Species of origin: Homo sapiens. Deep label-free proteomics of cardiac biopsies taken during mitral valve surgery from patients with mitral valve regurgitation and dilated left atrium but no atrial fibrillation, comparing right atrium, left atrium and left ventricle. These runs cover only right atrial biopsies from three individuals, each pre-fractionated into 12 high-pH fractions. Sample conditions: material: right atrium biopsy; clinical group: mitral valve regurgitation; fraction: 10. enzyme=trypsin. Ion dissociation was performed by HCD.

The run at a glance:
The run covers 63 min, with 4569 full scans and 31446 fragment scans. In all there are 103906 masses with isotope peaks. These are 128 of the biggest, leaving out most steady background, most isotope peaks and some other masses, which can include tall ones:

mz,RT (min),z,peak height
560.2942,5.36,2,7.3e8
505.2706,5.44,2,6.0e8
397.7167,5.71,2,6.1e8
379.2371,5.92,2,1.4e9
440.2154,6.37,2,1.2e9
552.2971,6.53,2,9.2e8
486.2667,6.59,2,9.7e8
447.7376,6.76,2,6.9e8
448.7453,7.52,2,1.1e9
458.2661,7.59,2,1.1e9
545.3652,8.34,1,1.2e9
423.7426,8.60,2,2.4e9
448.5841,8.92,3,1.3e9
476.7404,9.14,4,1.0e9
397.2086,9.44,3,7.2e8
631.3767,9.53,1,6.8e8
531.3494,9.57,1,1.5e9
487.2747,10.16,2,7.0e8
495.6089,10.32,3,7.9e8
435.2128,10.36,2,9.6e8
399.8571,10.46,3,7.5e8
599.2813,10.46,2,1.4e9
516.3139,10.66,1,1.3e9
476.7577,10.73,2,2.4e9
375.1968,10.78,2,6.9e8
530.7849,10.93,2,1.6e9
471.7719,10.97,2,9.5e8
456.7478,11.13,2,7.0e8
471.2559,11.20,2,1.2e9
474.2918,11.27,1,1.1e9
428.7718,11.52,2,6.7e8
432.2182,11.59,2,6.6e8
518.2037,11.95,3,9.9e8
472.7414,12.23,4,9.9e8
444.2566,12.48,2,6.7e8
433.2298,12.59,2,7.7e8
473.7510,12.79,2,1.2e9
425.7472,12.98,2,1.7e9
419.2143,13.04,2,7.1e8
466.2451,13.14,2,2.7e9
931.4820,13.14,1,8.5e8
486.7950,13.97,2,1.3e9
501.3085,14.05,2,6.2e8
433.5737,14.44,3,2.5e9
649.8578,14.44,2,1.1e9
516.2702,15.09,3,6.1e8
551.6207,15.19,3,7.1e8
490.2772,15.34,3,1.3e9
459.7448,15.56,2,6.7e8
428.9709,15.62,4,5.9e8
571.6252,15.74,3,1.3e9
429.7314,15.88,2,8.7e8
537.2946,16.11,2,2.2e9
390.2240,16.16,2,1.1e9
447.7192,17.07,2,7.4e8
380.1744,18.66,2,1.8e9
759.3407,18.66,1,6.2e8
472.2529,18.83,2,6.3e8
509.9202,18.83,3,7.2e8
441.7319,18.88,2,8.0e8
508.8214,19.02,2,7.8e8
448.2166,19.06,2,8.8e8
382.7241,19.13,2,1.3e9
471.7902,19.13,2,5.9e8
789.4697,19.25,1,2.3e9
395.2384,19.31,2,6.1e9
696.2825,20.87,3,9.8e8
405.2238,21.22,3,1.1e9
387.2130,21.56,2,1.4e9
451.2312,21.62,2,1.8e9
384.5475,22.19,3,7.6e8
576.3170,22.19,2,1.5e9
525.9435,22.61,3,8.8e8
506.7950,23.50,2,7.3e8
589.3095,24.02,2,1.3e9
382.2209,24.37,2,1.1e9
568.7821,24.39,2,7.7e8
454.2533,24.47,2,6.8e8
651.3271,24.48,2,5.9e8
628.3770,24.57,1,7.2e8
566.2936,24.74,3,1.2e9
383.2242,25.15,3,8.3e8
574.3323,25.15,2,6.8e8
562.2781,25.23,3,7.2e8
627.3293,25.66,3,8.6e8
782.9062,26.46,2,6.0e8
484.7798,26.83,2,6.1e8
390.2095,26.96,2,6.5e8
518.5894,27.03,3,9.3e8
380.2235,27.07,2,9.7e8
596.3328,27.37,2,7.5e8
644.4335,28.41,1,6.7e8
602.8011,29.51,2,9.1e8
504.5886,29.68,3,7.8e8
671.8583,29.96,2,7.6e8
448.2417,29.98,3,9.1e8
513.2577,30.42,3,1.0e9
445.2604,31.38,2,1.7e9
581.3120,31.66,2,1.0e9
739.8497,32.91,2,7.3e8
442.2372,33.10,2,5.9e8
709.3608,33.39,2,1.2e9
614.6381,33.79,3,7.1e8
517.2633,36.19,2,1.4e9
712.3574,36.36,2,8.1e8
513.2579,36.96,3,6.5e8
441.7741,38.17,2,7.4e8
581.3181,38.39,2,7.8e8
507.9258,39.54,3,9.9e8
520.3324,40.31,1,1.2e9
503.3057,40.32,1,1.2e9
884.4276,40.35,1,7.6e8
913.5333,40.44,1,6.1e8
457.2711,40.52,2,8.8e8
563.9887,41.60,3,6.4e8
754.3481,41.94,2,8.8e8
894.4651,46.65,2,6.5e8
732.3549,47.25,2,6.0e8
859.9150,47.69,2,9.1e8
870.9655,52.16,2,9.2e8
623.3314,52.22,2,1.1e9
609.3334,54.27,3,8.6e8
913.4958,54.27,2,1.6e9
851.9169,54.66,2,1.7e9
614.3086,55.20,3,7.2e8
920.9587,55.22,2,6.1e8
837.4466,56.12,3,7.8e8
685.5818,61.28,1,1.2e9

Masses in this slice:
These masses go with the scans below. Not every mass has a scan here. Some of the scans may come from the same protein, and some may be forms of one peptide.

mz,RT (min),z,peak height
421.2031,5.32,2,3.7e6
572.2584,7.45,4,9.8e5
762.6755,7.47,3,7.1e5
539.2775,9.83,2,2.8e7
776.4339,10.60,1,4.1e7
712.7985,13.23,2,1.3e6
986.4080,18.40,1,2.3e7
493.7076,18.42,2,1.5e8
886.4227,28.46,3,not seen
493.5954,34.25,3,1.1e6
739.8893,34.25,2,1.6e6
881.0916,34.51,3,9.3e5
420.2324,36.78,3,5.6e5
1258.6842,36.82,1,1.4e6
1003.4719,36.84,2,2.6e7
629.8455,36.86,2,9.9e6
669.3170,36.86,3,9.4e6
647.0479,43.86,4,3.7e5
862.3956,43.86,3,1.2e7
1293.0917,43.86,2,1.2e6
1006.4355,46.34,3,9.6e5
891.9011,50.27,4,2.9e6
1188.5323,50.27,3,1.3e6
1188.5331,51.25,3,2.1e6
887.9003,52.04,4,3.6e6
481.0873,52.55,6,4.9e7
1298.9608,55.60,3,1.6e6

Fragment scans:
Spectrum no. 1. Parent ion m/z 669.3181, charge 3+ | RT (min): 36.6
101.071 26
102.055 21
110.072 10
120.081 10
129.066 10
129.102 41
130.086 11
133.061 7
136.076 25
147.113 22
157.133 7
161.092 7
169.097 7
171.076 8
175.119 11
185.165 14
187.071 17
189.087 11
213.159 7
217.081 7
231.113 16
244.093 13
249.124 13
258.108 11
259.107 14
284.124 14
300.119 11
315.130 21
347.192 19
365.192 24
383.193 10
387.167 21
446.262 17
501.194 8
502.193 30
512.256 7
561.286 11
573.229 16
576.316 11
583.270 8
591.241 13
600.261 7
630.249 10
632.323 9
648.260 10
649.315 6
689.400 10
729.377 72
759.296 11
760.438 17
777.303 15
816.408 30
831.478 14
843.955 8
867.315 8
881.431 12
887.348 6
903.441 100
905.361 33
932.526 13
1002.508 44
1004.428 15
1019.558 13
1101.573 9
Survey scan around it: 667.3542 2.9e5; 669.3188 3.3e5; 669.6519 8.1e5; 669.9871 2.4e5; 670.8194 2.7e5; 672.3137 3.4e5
Match: EFQDAGEQVVSSPADVAEK (prob. 0.99)
From: 3-hydroxyisobutyrate dehydrogenase, mitochondrial (HIBADH, P31937)
Annotation: imm Q (101.071); a1 (102.055); imm F (120.081); internal-AG (129.066); y1-H2O (129.102); y1-NH3 (130.086); y1 (147.113); internal-PA (169.097); internal-DA (187.071); internal-QD (244.093); a2 (249.124); internal-EQ (258.108); b2-H2O (259.107); internal-PAD (284.124); internal-QDA (315.130); y3 (347.192); y7++ (365.192); internal-PADV (383.193); b3-H2O (387.167); y4 (446.262); b4-H2O (502.193); y5 (561.286); b5-H2O (573.229); internal-PADVAE (583.270); b5 (591.241); b6-H2O (630.249); y6 (632.323); b6 (648.260); y7 (729.377); b7-H2O (759.296); b7 (777.303); y8 (816.408); b8-H2O (887.348); y9 (903.441); b8 (905.361); y10 (1002.508); b9 (1004.428); y11 (1101.573)

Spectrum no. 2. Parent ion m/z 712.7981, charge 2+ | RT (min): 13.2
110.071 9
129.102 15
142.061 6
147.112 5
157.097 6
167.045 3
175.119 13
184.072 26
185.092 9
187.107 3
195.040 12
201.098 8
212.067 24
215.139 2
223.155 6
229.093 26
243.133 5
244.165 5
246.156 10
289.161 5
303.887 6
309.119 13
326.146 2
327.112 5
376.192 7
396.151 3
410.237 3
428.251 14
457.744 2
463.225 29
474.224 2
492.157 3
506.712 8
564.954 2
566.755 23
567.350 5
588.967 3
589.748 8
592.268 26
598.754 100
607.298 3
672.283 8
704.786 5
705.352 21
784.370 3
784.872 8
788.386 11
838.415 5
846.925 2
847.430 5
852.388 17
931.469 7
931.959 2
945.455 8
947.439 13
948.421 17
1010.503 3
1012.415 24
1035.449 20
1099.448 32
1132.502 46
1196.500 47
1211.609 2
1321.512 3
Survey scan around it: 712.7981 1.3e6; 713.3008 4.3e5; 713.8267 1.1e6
Match: NNPSC(cam)M(ox)LESSNR (prob. 0.99)
From: Dystrobrevin alpha (DTNA, Q9Y4J8)
Annotation: internal-PS-CO (157.097); y1 (175.119); internal-PS (185.092); a2 (201.098); b2-NH3 (212.067); internal-LE-CO (215.139); b2 (229.093); internal-LE (243.133); y2 (289.161); b3-NH3 (309.119); b3 (326.146); y3 (376.192); b4-NH3 (396.151); y4 (463.225); internal-PSC(cam)M(ox) (492.157); y8++ (506.712); y10-CH4SO++ (566.755); y10-H2O++ (589.748); y5 (592.268); y10++ (598.754); y6 (705.352); y7-CH4SO (788.386); y7 (852.388); y8-CH4SO (948.421); y8 (1012.415); y9-CH4SO (1035.449); y9 (1099.448); y10-CH4SO (1132.502); y10 (1196.500)

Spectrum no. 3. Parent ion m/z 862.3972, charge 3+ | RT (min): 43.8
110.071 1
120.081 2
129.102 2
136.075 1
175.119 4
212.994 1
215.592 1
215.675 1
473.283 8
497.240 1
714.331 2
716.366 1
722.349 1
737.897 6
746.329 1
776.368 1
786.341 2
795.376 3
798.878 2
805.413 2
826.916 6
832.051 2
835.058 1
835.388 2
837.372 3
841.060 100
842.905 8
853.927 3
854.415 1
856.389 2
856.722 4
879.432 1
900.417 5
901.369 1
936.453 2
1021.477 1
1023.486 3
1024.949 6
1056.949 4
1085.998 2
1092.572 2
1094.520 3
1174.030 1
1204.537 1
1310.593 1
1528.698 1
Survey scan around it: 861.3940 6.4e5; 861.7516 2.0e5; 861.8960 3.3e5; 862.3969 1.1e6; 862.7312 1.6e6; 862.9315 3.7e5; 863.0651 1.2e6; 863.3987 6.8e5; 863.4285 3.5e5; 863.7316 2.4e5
Match: (pyro)-QM(ox)RELEDRFASEASGYQDNIAR (prob. 0.99)
From: Desmin (DES, P17661)
Annotation: imm F (120.081); imm Y (136.075); y1 (175.119); y4 (473.283); y6 (716.366); b6-CH4SO (722.349); b12++ (746.329); y20+++ (776.368); b6 (786.341); b7-CH4SO (837.372); p-CH4SO+++ (841.060); y15++ (842.905); p-H2O+++ (856.389); p-NH3+++ (856.722); y7 (879.432); y16++ (900.417); b7 (901.369); y8 (936.453); y18++ (1021.477); y9 (1023.486); b18++ (1056.949); y19++ (1085.998); y10 (1094.520); b9 (1204.537); y12 (1310.593); y14 (1528.698)

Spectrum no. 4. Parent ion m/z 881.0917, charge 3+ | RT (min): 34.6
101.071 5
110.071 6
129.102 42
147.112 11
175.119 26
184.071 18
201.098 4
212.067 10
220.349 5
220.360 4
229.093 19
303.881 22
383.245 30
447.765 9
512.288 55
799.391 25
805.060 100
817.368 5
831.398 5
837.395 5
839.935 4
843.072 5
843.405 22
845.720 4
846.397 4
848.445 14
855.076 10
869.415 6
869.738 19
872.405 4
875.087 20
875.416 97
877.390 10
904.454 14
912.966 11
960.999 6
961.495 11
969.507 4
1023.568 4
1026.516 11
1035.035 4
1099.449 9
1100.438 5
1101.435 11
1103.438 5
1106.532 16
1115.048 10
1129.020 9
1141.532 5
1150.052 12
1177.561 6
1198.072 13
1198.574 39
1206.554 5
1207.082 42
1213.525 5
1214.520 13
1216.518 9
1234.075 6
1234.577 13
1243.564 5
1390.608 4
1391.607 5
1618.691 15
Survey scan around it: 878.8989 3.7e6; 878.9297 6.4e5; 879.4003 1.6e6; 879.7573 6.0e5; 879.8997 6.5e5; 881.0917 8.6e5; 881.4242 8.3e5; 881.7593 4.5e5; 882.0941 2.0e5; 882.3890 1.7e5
Against scan 2, the neutral mass is about 1216.67 Da heavier. Shared peaks include that scan's b2 and y1. Moved by the same mass, divided by the ion's charge: scan 2's y8++ to 1115.048 (y18++ here), y10++ to 1207.082 (y20++ here).
Match: NNPSC(cam)MLESSNRLDEEHRLIAR (prob. 0.99)
From: Dystrobrevin alpha (DTNA, Q9Y4J8)
Annotation: imm H (110.071); y1 (175.119); a2 (201.098); b2-NH3 (212.067); b2 (229.093); y6++ (383.245); y7++ (447.765); y8++ (512.288); y20+++ (805.060); y14-NH3++ (839.935); y21+++ (843.072); y14++ (848.445); p-H2O+++ (875.087); p-NH3+++ (875.416); y15-NH3++ (904.454); y15++ (912.966); y16-NH3++ (960.999); y16-NH3++ isotope (961.495); y16++ (969.507); y8 (1023.568); y17-NH3++ (1026.516); y17++ (1035.035); y18-NH3++ (1106.532); y18++ (1115.048); y19-NH3++ (1150.052); y20-H2O++ (1198.072); b20++ (1198.574); y20++ (1207.082); b21++ (1234.075); b21++ isotope (1234.577); b14 (1618.691)

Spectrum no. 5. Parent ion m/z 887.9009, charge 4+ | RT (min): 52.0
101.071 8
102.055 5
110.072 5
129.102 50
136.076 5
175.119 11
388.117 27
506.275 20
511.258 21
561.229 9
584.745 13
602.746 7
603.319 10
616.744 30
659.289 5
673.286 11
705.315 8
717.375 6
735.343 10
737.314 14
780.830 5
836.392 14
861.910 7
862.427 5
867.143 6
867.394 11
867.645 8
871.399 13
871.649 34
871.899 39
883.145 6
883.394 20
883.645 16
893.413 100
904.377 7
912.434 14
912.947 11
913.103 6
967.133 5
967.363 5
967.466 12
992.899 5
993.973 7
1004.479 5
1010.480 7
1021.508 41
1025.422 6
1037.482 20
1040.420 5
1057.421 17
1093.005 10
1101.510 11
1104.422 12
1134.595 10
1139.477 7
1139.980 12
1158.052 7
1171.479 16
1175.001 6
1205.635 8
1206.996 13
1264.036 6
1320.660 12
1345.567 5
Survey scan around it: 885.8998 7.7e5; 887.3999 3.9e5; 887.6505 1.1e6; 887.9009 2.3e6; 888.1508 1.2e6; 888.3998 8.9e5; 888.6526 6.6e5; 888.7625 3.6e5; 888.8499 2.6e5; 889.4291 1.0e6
Match: Q(deam)EMMEYRHQIQSYTC(cam)EIDALKGTNDSLMR (prob. 0.50); QEMMEYRHQ(deam)IQSYTC(cam)EIDALKGTNDSLMR (prob. 0.25); QEMMEYR(cit)HQIQSYTC(cam)EIDALKGTNDSLMR (prob. 0.15); something else (prob. 0.10)
From: Desmin (DES, P17661)
Annotation for the leading candidate: imm Q (101.071); a1 (102.055); imm H (110.072); imm Y (136.076); y1 (175.119); y4 (506.275); y9++ (511.258); y11++ (603.319); y13++ (717.375); y6 (735.343); y7 (836.392); y15++ (861.910); p-H2O++++ (883.394); p-NH3++++ (883.645); y8 (893.413); y16++ (912.434); y24+++ (967.133); y24+++ isotope (967.466); y17++ (993.973); y9-NH3 (1004.479); y9 (1021.508); y18++ (1037.482); y19-NH3++ (1093.005); y19++ (1101.510); y10 (1134.595); y20++ (1158.052); y11 (1205.635); y12 (1320.660)

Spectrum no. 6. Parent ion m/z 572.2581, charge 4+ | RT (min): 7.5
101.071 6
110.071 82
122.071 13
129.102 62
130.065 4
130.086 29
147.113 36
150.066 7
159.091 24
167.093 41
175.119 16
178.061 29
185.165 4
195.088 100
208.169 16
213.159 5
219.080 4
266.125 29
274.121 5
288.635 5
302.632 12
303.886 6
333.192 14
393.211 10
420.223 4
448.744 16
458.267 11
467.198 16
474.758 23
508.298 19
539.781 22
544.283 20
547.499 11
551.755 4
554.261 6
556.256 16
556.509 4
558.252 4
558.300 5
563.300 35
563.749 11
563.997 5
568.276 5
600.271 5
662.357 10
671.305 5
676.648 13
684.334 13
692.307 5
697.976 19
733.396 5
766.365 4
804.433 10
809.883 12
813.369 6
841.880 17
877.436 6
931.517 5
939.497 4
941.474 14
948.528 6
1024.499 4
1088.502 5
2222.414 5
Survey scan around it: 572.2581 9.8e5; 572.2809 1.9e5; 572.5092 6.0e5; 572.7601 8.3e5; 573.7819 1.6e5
Match: GHAGGSHSNQHQM(ox)KEYTSWK (prob. 0.99)
From: Dystrobrevin alpha (DTNA, Q9Y4J8)
Annotation: imm Q (101.071); imm H (110.071); y1-H2O (129.102); y1-NH3 (130.086); y1 (147.113); imm W (159.091); a2 (167.093); b2 (195.088); b3 (266.125); b7++ (302.632); y2 (333.192); y3 (420.223); b6 (467.198); p-CH4SO++++ (556.256); p-CH4SO++++ isotope (556.509); y9-NH3++ (600.271); y5 (684.334); y18+++ (697.976); y13-CH4SO++ (809.883); y6 (813.369); y13++ (841.880); y7 (941.474); y8 (1088.502)

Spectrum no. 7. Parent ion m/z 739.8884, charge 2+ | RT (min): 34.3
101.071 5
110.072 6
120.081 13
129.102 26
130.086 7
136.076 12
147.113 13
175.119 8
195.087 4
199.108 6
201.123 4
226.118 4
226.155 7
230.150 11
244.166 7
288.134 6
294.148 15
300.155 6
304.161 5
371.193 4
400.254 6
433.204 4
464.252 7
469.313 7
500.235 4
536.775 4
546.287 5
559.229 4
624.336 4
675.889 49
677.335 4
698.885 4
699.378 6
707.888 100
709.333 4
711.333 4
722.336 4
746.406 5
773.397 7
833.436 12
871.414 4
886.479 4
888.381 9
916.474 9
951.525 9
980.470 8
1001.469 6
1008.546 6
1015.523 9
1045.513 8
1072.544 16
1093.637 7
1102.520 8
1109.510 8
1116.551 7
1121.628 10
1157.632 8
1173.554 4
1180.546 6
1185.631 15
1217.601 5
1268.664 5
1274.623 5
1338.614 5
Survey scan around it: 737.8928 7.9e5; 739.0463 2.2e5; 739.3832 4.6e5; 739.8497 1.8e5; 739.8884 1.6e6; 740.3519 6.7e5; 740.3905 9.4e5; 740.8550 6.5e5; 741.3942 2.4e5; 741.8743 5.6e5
Match: RELM(ox)VQLEGLM(ox)K (prob. 0.99)
From: Dystrobrevin alpha (DTNA, Q9Y4J8)
Annotation: imm Q (101.071); y1-H2O (129.102); y1-NH3 (130.086); y1 (147.113); y2-CH4SO (230.150); y2 (294.148); y4-CH4SO (400.254); y4 (464.252); b9++ (536.775); p-CH4SO++ (707.888); b6 (773.397); b7 (886.479); y8-NH3 (916.474); b8-CH4SO (951.525); b9-CH4SO (1008.546); b8 (1015.523); b9 (1072.544); b10-CH4SO (1121.628); a10 (1157.632); b10 (1185.631); b11-CH4SO (1268.664)
Further peaks fit a co-eluting peptide: GTFATLSELHC(cam)DK/2 at m/z 739.85, with y4 (559.229); y7 (888.381); y8 (1001.469); y9 (1102.520); y10 (1173.554)

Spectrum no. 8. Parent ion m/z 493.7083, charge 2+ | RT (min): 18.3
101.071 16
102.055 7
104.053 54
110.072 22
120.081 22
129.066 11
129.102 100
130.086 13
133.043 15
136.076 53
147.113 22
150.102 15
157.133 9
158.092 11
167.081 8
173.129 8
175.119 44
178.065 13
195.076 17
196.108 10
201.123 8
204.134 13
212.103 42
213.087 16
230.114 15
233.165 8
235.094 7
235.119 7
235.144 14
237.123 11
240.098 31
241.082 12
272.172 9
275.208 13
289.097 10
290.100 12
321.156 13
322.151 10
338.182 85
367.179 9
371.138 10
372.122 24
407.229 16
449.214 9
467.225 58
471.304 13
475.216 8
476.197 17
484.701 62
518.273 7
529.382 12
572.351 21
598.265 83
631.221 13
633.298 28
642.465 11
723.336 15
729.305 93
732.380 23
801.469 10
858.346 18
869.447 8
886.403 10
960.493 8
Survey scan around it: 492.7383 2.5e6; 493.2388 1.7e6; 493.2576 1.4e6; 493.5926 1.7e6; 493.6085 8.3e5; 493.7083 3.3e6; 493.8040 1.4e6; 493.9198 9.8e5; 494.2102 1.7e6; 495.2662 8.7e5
Match: QEMMEYR (prob. 0.99)
From: Desmin (DES, P17661)
Annotation: a1 (101.071); imm E (102.055); imm M (104.053); imm Y (136.076); y1-NH3 (158.092); y1 (175.119); a2 (230.114); b2-H2O (240.098); b2-NH3 (241.082); y2-NH3 (321.156); y2 (338.182); b3-H2O (371.138); b3-NH3 (372.122); y3-H2O (449.214); y3 (467.225); p-H2O++ (484.701); y4 (598.265); b5-H2O (631.221); y5 (729.305); y6 (858.346)

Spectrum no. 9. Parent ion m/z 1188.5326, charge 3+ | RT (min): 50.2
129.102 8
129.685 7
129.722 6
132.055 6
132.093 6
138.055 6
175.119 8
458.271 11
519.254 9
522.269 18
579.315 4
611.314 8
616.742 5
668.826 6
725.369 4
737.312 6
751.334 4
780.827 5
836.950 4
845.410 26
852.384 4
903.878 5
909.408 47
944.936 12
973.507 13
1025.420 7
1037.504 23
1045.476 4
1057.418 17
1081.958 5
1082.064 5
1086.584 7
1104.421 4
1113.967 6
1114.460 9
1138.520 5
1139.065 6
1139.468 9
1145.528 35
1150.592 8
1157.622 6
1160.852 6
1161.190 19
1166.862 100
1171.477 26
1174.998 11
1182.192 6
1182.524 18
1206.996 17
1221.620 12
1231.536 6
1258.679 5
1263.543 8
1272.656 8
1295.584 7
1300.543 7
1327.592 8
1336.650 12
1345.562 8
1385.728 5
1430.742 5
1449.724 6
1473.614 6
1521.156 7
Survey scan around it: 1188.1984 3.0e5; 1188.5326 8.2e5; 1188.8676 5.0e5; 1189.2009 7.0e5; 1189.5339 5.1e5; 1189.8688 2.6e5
Match: QEMMEYRHQIQSYTC(cam)EIDALKGTNDSLM(ox)R (prob. 0.90)
From: Desmin (DES, P17661)
Annotation: y1 (175.119); y4-CH4SO (458.271); y9++ (519.254); y4 (522.269); y11-CH4SO++ (579.315); y11++ (611.314); y12++ (668.826); y13++ (725.369); y6 (751.334); y8-CH4SO (845.410); y7 (852.384); y8 (909.408); y9-CH4SO (973.507); y9 (1037.504); y18++ (1045.476); y10-CH4SO (1086.584); y10 (1150.592); y11-CH4SO (1157.622); p-H2O+++ (1182.524); y11 (1221.620); y12-CH4SO (1272.656); y12 (1336.650); y13-CH4SO (1385.728); y13 (1449.724)

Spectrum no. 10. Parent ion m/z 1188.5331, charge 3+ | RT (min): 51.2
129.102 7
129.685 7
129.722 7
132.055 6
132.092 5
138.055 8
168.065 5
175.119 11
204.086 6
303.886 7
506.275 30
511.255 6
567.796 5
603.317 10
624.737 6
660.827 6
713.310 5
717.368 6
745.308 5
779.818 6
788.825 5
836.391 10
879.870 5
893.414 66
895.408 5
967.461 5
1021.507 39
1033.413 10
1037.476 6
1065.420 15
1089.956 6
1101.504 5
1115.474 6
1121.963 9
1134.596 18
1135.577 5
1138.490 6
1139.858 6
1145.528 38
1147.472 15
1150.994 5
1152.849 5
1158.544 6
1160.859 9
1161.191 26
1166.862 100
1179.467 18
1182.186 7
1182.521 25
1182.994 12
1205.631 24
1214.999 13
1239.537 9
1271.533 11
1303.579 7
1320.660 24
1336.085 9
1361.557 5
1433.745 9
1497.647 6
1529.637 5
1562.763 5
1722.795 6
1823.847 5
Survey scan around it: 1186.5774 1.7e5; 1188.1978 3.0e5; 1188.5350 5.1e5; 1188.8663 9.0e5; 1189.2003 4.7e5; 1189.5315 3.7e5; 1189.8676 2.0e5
Match: QEM(ox)MEYRHQIQSYTC(cam)EIDALKGTNDSLMR (prob. 0.45); QEMM(ox)EYRHQIQSYTC(cam)EIDALKGTNDSLMR (prob. 0.45)
From: Desmin (DES, P17661)
Annotation for the leading candidate: y1 (175.119); y4 (506.275); y9++ (511.255); y10++ (567.796); y11++ (603.317); y12++ (660.827); y13++ (717.368); y7 (836.391); y8 (893.414); y9 (1021.507); y18++ (1037.476); y19++ (1101.504); y10 (1134.596); p-H2O+++ (1182.521); y11 (1205.631); y12 (1320.660); b21++ (1336.085); y13 (1433.745); y14 (1562.763); y15 (1722.795); y16 (1823.847)

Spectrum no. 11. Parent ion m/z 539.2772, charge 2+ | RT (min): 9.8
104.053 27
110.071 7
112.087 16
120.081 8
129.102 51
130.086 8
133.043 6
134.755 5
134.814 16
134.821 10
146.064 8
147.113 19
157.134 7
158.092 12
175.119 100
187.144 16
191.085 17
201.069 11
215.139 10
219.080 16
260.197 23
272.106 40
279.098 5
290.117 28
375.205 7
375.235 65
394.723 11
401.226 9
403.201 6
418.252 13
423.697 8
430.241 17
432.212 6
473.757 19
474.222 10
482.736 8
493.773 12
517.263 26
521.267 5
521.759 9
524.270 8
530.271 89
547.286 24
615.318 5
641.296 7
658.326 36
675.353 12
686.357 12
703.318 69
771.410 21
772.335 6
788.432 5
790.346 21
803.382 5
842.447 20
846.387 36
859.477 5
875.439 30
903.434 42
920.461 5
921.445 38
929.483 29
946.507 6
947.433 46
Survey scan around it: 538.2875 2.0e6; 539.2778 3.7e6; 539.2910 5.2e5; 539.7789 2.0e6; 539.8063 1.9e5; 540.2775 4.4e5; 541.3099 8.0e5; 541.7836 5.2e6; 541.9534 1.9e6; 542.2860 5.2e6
Match: MSALQESRR (prob. 0.99)
From: Dystrobrevin alpha (DTNA, Q9Y4J8) (or a close relative)
Annotation: imm M (104.053); imm R-NH3 (112.087); y1-NH3 (158.092); y1 (175.119); a2 (191.085); b2-H2O (201.069); b2 (219.080); b3-H2O (272.106); b3 (290.117); a4 (375.205); y6++ (394.723); y3-NH3 (401.226); b4 (403.201); y3 (418.252); y7++ (430.241); y8++ (473.757); p-H2O++ (530.271); y5-NH3 (658.326); y5 (675.353); y6-NH3 (771.410); y6 (788.432); y7-NH3 (842.447); y7 (859.477); a8 (875.439); b8 (903.434); y8-NH3 (929.483); y8 (946.507)

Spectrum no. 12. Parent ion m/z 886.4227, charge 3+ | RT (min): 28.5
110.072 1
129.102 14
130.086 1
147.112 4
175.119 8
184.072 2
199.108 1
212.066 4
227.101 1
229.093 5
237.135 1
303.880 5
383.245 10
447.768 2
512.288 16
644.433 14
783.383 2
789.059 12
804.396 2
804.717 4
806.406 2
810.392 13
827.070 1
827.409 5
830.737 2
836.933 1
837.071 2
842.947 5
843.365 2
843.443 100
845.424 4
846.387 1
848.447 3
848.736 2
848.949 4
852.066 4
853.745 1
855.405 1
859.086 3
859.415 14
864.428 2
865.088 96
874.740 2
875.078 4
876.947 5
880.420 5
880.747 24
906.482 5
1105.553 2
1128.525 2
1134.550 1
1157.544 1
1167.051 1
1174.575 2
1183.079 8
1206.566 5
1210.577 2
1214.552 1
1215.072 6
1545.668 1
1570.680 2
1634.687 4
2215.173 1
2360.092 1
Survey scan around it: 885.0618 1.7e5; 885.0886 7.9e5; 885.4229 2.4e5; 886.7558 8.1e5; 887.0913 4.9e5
Against scan 4, this peptide measures about 15.99 Da heavier. The peaks in common include scan 4's b2, y1, y6++, y7++, y8++ and y14++. Shifted by that mass, divided by the ion's charge: scan 4's b14 to 1634.687, y20+++ to 810.392.
Match: NNPSC(cam)M(ox)LESSNRLDEEHRLIAR (prob. 0.90)
From: Dystrobrevin alpha (DTNA, Q9Y4J8)
Annotation: imm H (110.072); y1 (175.119); b2-NH3 (212.066); b2 (229.093); y6++ (383.245); y7++ (447.768); y8++ (512.288); y20+++ (810.392); y14++ (848.447); y14++ isotope (848.949); p-CH4SO+++ (865.088); p-H2O+++ (880.420); p-NH3+++ (880.747); y19-H2O++ (1157.544); b14-CH4SO (1570.680); b14 (1634.687)

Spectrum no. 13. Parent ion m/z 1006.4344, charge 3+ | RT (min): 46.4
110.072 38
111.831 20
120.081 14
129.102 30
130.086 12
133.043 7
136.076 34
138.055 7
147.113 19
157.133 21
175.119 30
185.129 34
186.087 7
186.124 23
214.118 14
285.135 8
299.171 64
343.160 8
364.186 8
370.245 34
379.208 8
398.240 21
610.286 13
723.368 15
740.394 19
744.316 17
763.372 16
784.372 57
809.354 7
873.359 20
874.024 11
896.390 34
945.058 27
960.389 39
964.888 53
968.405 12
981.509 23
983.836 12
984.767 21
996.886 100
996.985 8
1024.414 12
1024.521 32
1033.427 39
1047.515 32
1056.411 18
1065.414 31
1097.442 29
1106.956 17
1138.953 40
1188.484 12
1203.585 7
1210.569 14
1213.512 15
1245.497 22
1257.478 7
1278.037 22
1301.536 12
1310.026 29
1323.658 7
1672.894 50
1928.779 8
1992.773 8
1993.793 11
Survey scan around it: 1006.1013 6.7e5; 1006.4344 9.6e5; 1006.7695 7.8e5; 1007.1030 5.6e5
Match: LANVENVFHPVEC(cam)SYC(cam)HSESMM(ox)GFR as its M+1 isotope (prob. 0.50); LANVENVFHPVEC(cam)SYC(cam)HSESM(ox)MGFR as its M+1 isotope (prob. 0.45)
From: Dystrobrevin alpha (DTNA, Q9Y4J8)
Annotation for the leading candidate: imm H (110.072); imm F (120.081); imm C(cam) (133.043); imm Y (136.076); a2 (157.133); y1 (175.119); b2 (185.129); internal-AN (186.087); internal-NV-CO (186.124); internal-NV (214.118); internal-FH (285.135); b3 (299.171); internal-NVE (343.160); a4 (370.245); y3 (379.208); b4 (398.240); b7-NH3 (723.368); b7 (740.394); y6 (744.316); y7 (873.359); y8-CH4SO (896.390); y8 (960.389); y16-CH4SO++ (964.888); y24+++ (968.405); p-CH4SO+++ (984.767); y16++ (996.886); b9 (1024.521); y17-H2O++ (1056.411); y17++ (1065.414); y9 (1097.442); y18-CH4SO++ (1106.956); y18++ (1138.953); y19++ (1188.484); y20-CH4SO++ (1213.512); y20++ (1245.497); y10 (1257.478); y21-CH4SO++ (1278.037); y21++ (1310.026); y16-CH4SO (1928.779); y16 (1992.773); y16 isotope (1993.793)

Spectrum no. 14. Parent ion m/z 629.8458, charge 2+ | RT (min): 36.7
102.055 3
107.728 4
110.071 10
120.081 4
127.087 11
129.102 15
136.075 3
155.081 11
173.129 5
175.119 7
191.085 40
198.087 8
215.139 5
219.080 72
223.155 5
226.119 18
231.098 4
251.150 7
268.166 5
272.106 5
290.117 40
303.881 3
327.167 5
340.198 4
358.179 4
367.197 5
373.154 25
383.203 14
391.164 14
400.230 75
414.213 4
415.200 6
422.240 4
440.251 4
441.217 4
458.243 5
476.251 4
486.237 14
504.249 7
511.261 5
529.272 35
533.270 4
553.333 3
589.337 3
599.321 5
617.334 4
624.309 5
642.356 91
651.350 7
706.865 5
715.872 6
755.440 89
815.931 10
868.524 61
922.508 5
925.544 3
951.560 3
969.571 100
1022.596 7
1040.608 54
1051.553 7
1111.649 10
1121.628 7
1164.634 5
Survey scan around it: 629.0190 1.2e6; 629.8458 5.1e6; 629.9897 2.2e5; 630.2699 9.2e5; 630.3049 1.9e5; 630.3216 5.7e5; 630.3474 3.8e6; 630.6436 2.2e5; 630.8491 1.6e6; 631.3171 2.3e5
Match: M(ox)AATLILEPAGR (prob. 0.99)
From: Acyl-coenzyme A thioesterase 2, mitochondrial (ACOT2, P49753) (or a close relative)
Annotation: imm E (102.055); b2-CH4SO (155.081); y1 (175.119); a2 (191.085); internal-TL (215.139); b2 (219.080); b3-CH4SO (226.119); b3-H2O (272.106); b3 (290.117); b4-CH4SO (327.167); b4-H2O (373.154); y4-NH3 (383.203); b4 (391.164); y4 (400.230); b5-CH4SO (440.251); a5 (476.251); b5-H2O (486.237); b5 (504.249); y5-H2O (511.261); y5 (529.272); b6-CH4SO (553.333); a6 (589.337); b6-H2O (599.321); b6 (617.334); y6 (642.356); y7 (755.440); y8 (868.524); y9-H2O (951.560); y9 (969.571); y10-H2O (1022.596); y10 (1040.608); y11 (1111.649)

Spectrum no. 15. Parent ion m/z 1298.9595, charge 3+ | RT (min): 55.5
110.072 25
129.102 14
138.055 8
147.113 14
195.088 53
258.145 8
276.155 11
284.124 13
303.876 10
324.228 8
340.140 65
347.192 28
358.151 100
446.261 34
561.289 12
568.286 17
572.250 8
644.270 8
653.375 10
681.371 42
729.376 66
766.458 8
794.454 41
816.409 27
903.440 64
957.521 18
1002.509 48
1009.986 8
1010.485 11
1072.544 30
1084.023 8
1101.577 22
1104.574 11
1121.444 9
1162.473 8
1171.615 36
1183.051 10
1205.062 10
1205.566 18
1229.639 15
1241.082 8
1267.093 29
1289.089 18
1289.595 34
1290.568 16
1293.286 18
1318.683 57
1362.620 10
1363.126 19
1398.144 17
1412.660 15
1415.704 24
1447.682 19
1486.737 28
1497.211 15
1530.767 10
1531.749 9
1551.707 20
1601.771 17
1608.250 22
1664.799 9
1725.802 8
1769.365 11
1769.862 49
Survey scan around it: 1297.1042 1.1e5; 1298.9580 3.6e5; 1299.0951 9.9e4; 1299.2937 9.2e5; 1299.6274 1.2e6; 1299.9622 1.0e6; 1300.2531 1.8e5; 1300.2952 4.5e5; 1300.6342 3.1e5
Relative to scan 1, this peptide measures about 1888.92 Da heavier. Shared peaks include that scan's y3, y4, y5, y7, y8, y9, y10 and y11.
Match: HGYPLIIYDVFPDAC(cam)KEFQDAGEQVVSSPADVAEK (prob. 0.99)
From: 3-hydroxyisobutyrate dehydrogenase, mitochondrial (HIBADH, P31937)
Annotation: imm H (110.072); y1-H2O (129.102); y1 (147.113); b2 (195.088); y2-H2O (258.145); y2 (276.155); internal-PDA (284.124); internal-PLI (324.228); b3-H2O (340.140); y3 (347.192); b3 (358.151); y4 (446.261); y5 (561.289); b5 (568.286); internal-PDAC(cam)K (572.250); a6 (653.375); b6 (681.371); y7 (729.376); a7 (766.458); b7 (794.454); y8 (816.409); y9 (903.440); b8 (957.521); y10 (1002.509); b17++ (1009.986); b17++ isotope (1010.485); b9 (1072.544); y11 (1101.577); b10 (1171.615); y22++ (1183.051); b20++ (1205.062); b20++ isotope (1205.566); y12 (1229.639); y24++ (1289.089); y24++ isotope (1289.595); p-NH3+++ (1293.286); b11 (1318.683); y25++ (1362.620); y25++ isotope (1363.126); y14 (1415.704); y15 (1486.737); b13 (1530.767); y32++ (1769.365)

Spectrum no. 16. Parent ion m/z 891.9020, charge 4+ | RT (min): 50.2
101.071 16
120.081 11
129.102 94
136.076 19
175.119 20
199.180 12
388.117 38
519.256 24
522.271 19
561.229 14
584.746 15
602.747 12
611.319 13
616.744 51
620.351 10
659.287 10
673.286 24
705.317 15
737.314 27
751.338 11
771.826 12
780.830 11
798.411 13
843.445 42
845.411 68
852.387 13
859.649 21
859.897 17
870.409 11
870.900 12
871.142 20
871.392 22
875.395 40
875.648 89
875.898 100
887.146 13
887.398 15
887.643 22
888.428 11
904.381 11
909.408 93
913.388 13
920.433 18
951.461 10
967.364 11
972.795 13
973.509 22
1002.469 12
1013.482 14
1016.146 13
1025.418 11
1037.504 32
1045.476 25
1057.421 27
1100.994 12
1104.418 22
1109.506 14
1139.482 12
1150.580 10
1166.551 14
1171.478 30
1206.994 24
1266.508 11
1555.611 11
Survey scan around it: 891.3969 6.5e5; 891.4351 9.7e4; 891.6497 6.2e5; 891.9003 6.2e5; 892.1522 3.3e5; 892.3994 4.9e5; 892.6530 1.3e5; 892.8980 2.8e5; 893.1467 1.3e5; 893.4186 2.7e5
Match: QEMMEYRHQ(deam)IQSYTC(cam)EIDALKGTNDSLM(ox)R (prob. 0.20); Q(deam)EMMEYRHQIQSYTC(cam)EIDALKGTNDSLM(ox)R (prob. 0.10); QEMMEYRHQIQ(deam)SYTC(cam)EIDALKGTNDSLM(ox)R (prob. 0.10); something else (prob. 0.60)
From: Desmin (DES, P17661), if the peptide is right
Annotation for the leading candidate: a1 (101.071); imm Y (136.076); y1 (175.119); y9++ (519.256); y4 (522.271); y11++ (611.319); y6 (751.338); y8-CH4SO (845.411); y7 (852.387); p-CH4SO++++ (875.898); p-H2O++++ (887.398); p-NH3++++ (887.643); y16-CH4SO++ (888.428); y8 (909.408); y16++ (920.433); y24+++ (972.795); y9-CH4SO (973.509); y18-CH4SO++ (1013.482); y9 (1037.504); y18++ (1045.476); y19-NH3++ (1100.994); y19++ (1109.506); y10 (1150.580)

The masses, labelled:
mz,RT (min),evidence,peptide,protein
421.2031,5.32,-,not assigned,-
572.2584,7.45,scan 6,GHAGGSHSNQHQM(ox)KEYTSWK,DTNA
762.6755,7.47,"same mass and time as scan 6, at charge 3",GHAGGSHSNQHQM(ox)KEYTSWK,DTNA
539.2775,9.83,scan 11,MSALQESRR,DTNA (or a close relative)
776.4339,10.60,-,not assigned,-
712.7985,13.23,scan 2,NNPSC(cam)M(ox)LESSNR,DTNA
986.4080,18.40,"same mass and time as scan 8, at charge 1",QEMMEYR,DES
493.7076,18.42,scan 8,QEMMEYR,DES
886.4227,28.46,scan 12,NNPSC(cam)M(ox)LESSNRLDEEHRLIAR,DTNA
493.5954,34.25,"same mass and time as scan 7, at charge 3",RELM(ox)VQLEGLM(ox)K,DTNA
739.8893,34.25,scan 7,RELM(ox)VQLEGLM(ox)K,DTNA
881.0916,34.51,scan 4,NNPSC(cam)MLESSNRLDEEHRLIAR,DTNA
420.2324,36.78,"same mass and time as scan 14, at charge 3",M(ox)AATLILEPAGR,ACOT2 (or a close relative)
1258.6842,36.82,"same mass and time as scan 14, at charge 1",M(ox)AATLILEPAGR,ACOT2 (or a close relative)
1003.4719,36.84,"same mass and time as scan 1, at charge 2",EFQDAGEQVVSSPADVAEK,HIBADH
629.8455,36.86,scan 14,M(ox)AATLILEPAGR,ACOT2 (or a close relative)
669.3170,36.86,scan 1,EFQDAGEQVVSSPADVAEK,HIBADH
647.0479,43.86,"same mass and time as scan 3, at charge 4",(pyro)-QM(ox)RELEDRFASEASGYQDNIAR,DES
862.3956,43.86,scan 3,(pyro)-QM(ox)RELEDRFASEASGYQDNIAR,DES
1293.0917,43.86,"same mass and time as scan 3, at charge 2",(pyro)-QM(ox)RELEDRFASEASGYQDNIAR,DES
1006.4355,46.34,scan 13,LANVENVFHPVEC(cam)SYC(cam)HSESMM(ox)GFR as its M+1 isotope (site uncertain),DTNA
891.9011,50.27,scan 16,QEMMEYRHQ(deam)IQSYTC(cam)EIDALKGTNDSLM(ox)R (only a guess),"DES, if the peptide is right"
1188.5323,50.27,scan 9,QEMMEYRHQIQSYTC(cam)EIDALKGTNDSLM(ox)R,DES
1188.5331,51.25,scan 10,QEM(ox)MEYRHQIQSYTC(cam)EIDALKGTNDSLMR (site uncertain),DES
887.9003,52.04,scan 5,Q(deam)EMMEYRHQIQSYTC(cam)EIDALKGTNDSLMR (site uncertain),DES
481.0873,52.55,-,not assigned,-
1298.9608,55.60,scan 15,HGYPLIIYDVFPDAC(cam)KEFQDAGEQVVSSPADVAEK,HIBADH

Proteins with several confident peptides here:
- Scans 1 and 15: 2 peptides of 3-hydroxyisobutyrate dehydrogenase, mitochondrial (HIBADH, P31937). These scans cover residues 61-95 of its 336 residues.
- Scans 2, 4, 6, 7, 11, 12 and 13: 6 peptides of Dystrobrevin alpha (DTNA, Q9Y4J8). These scans cover residues 231-255, 274-293, 418-439 and 532-551 of its 743 residues. 1 of the peptides could also come from a close relative.
- Scans 3, 5, 8, 9 and 10: 3 peptides of Desmin (DES, P17661). These scans cover residues 319-369 of its 470 residues. Scan 16 may belong here too.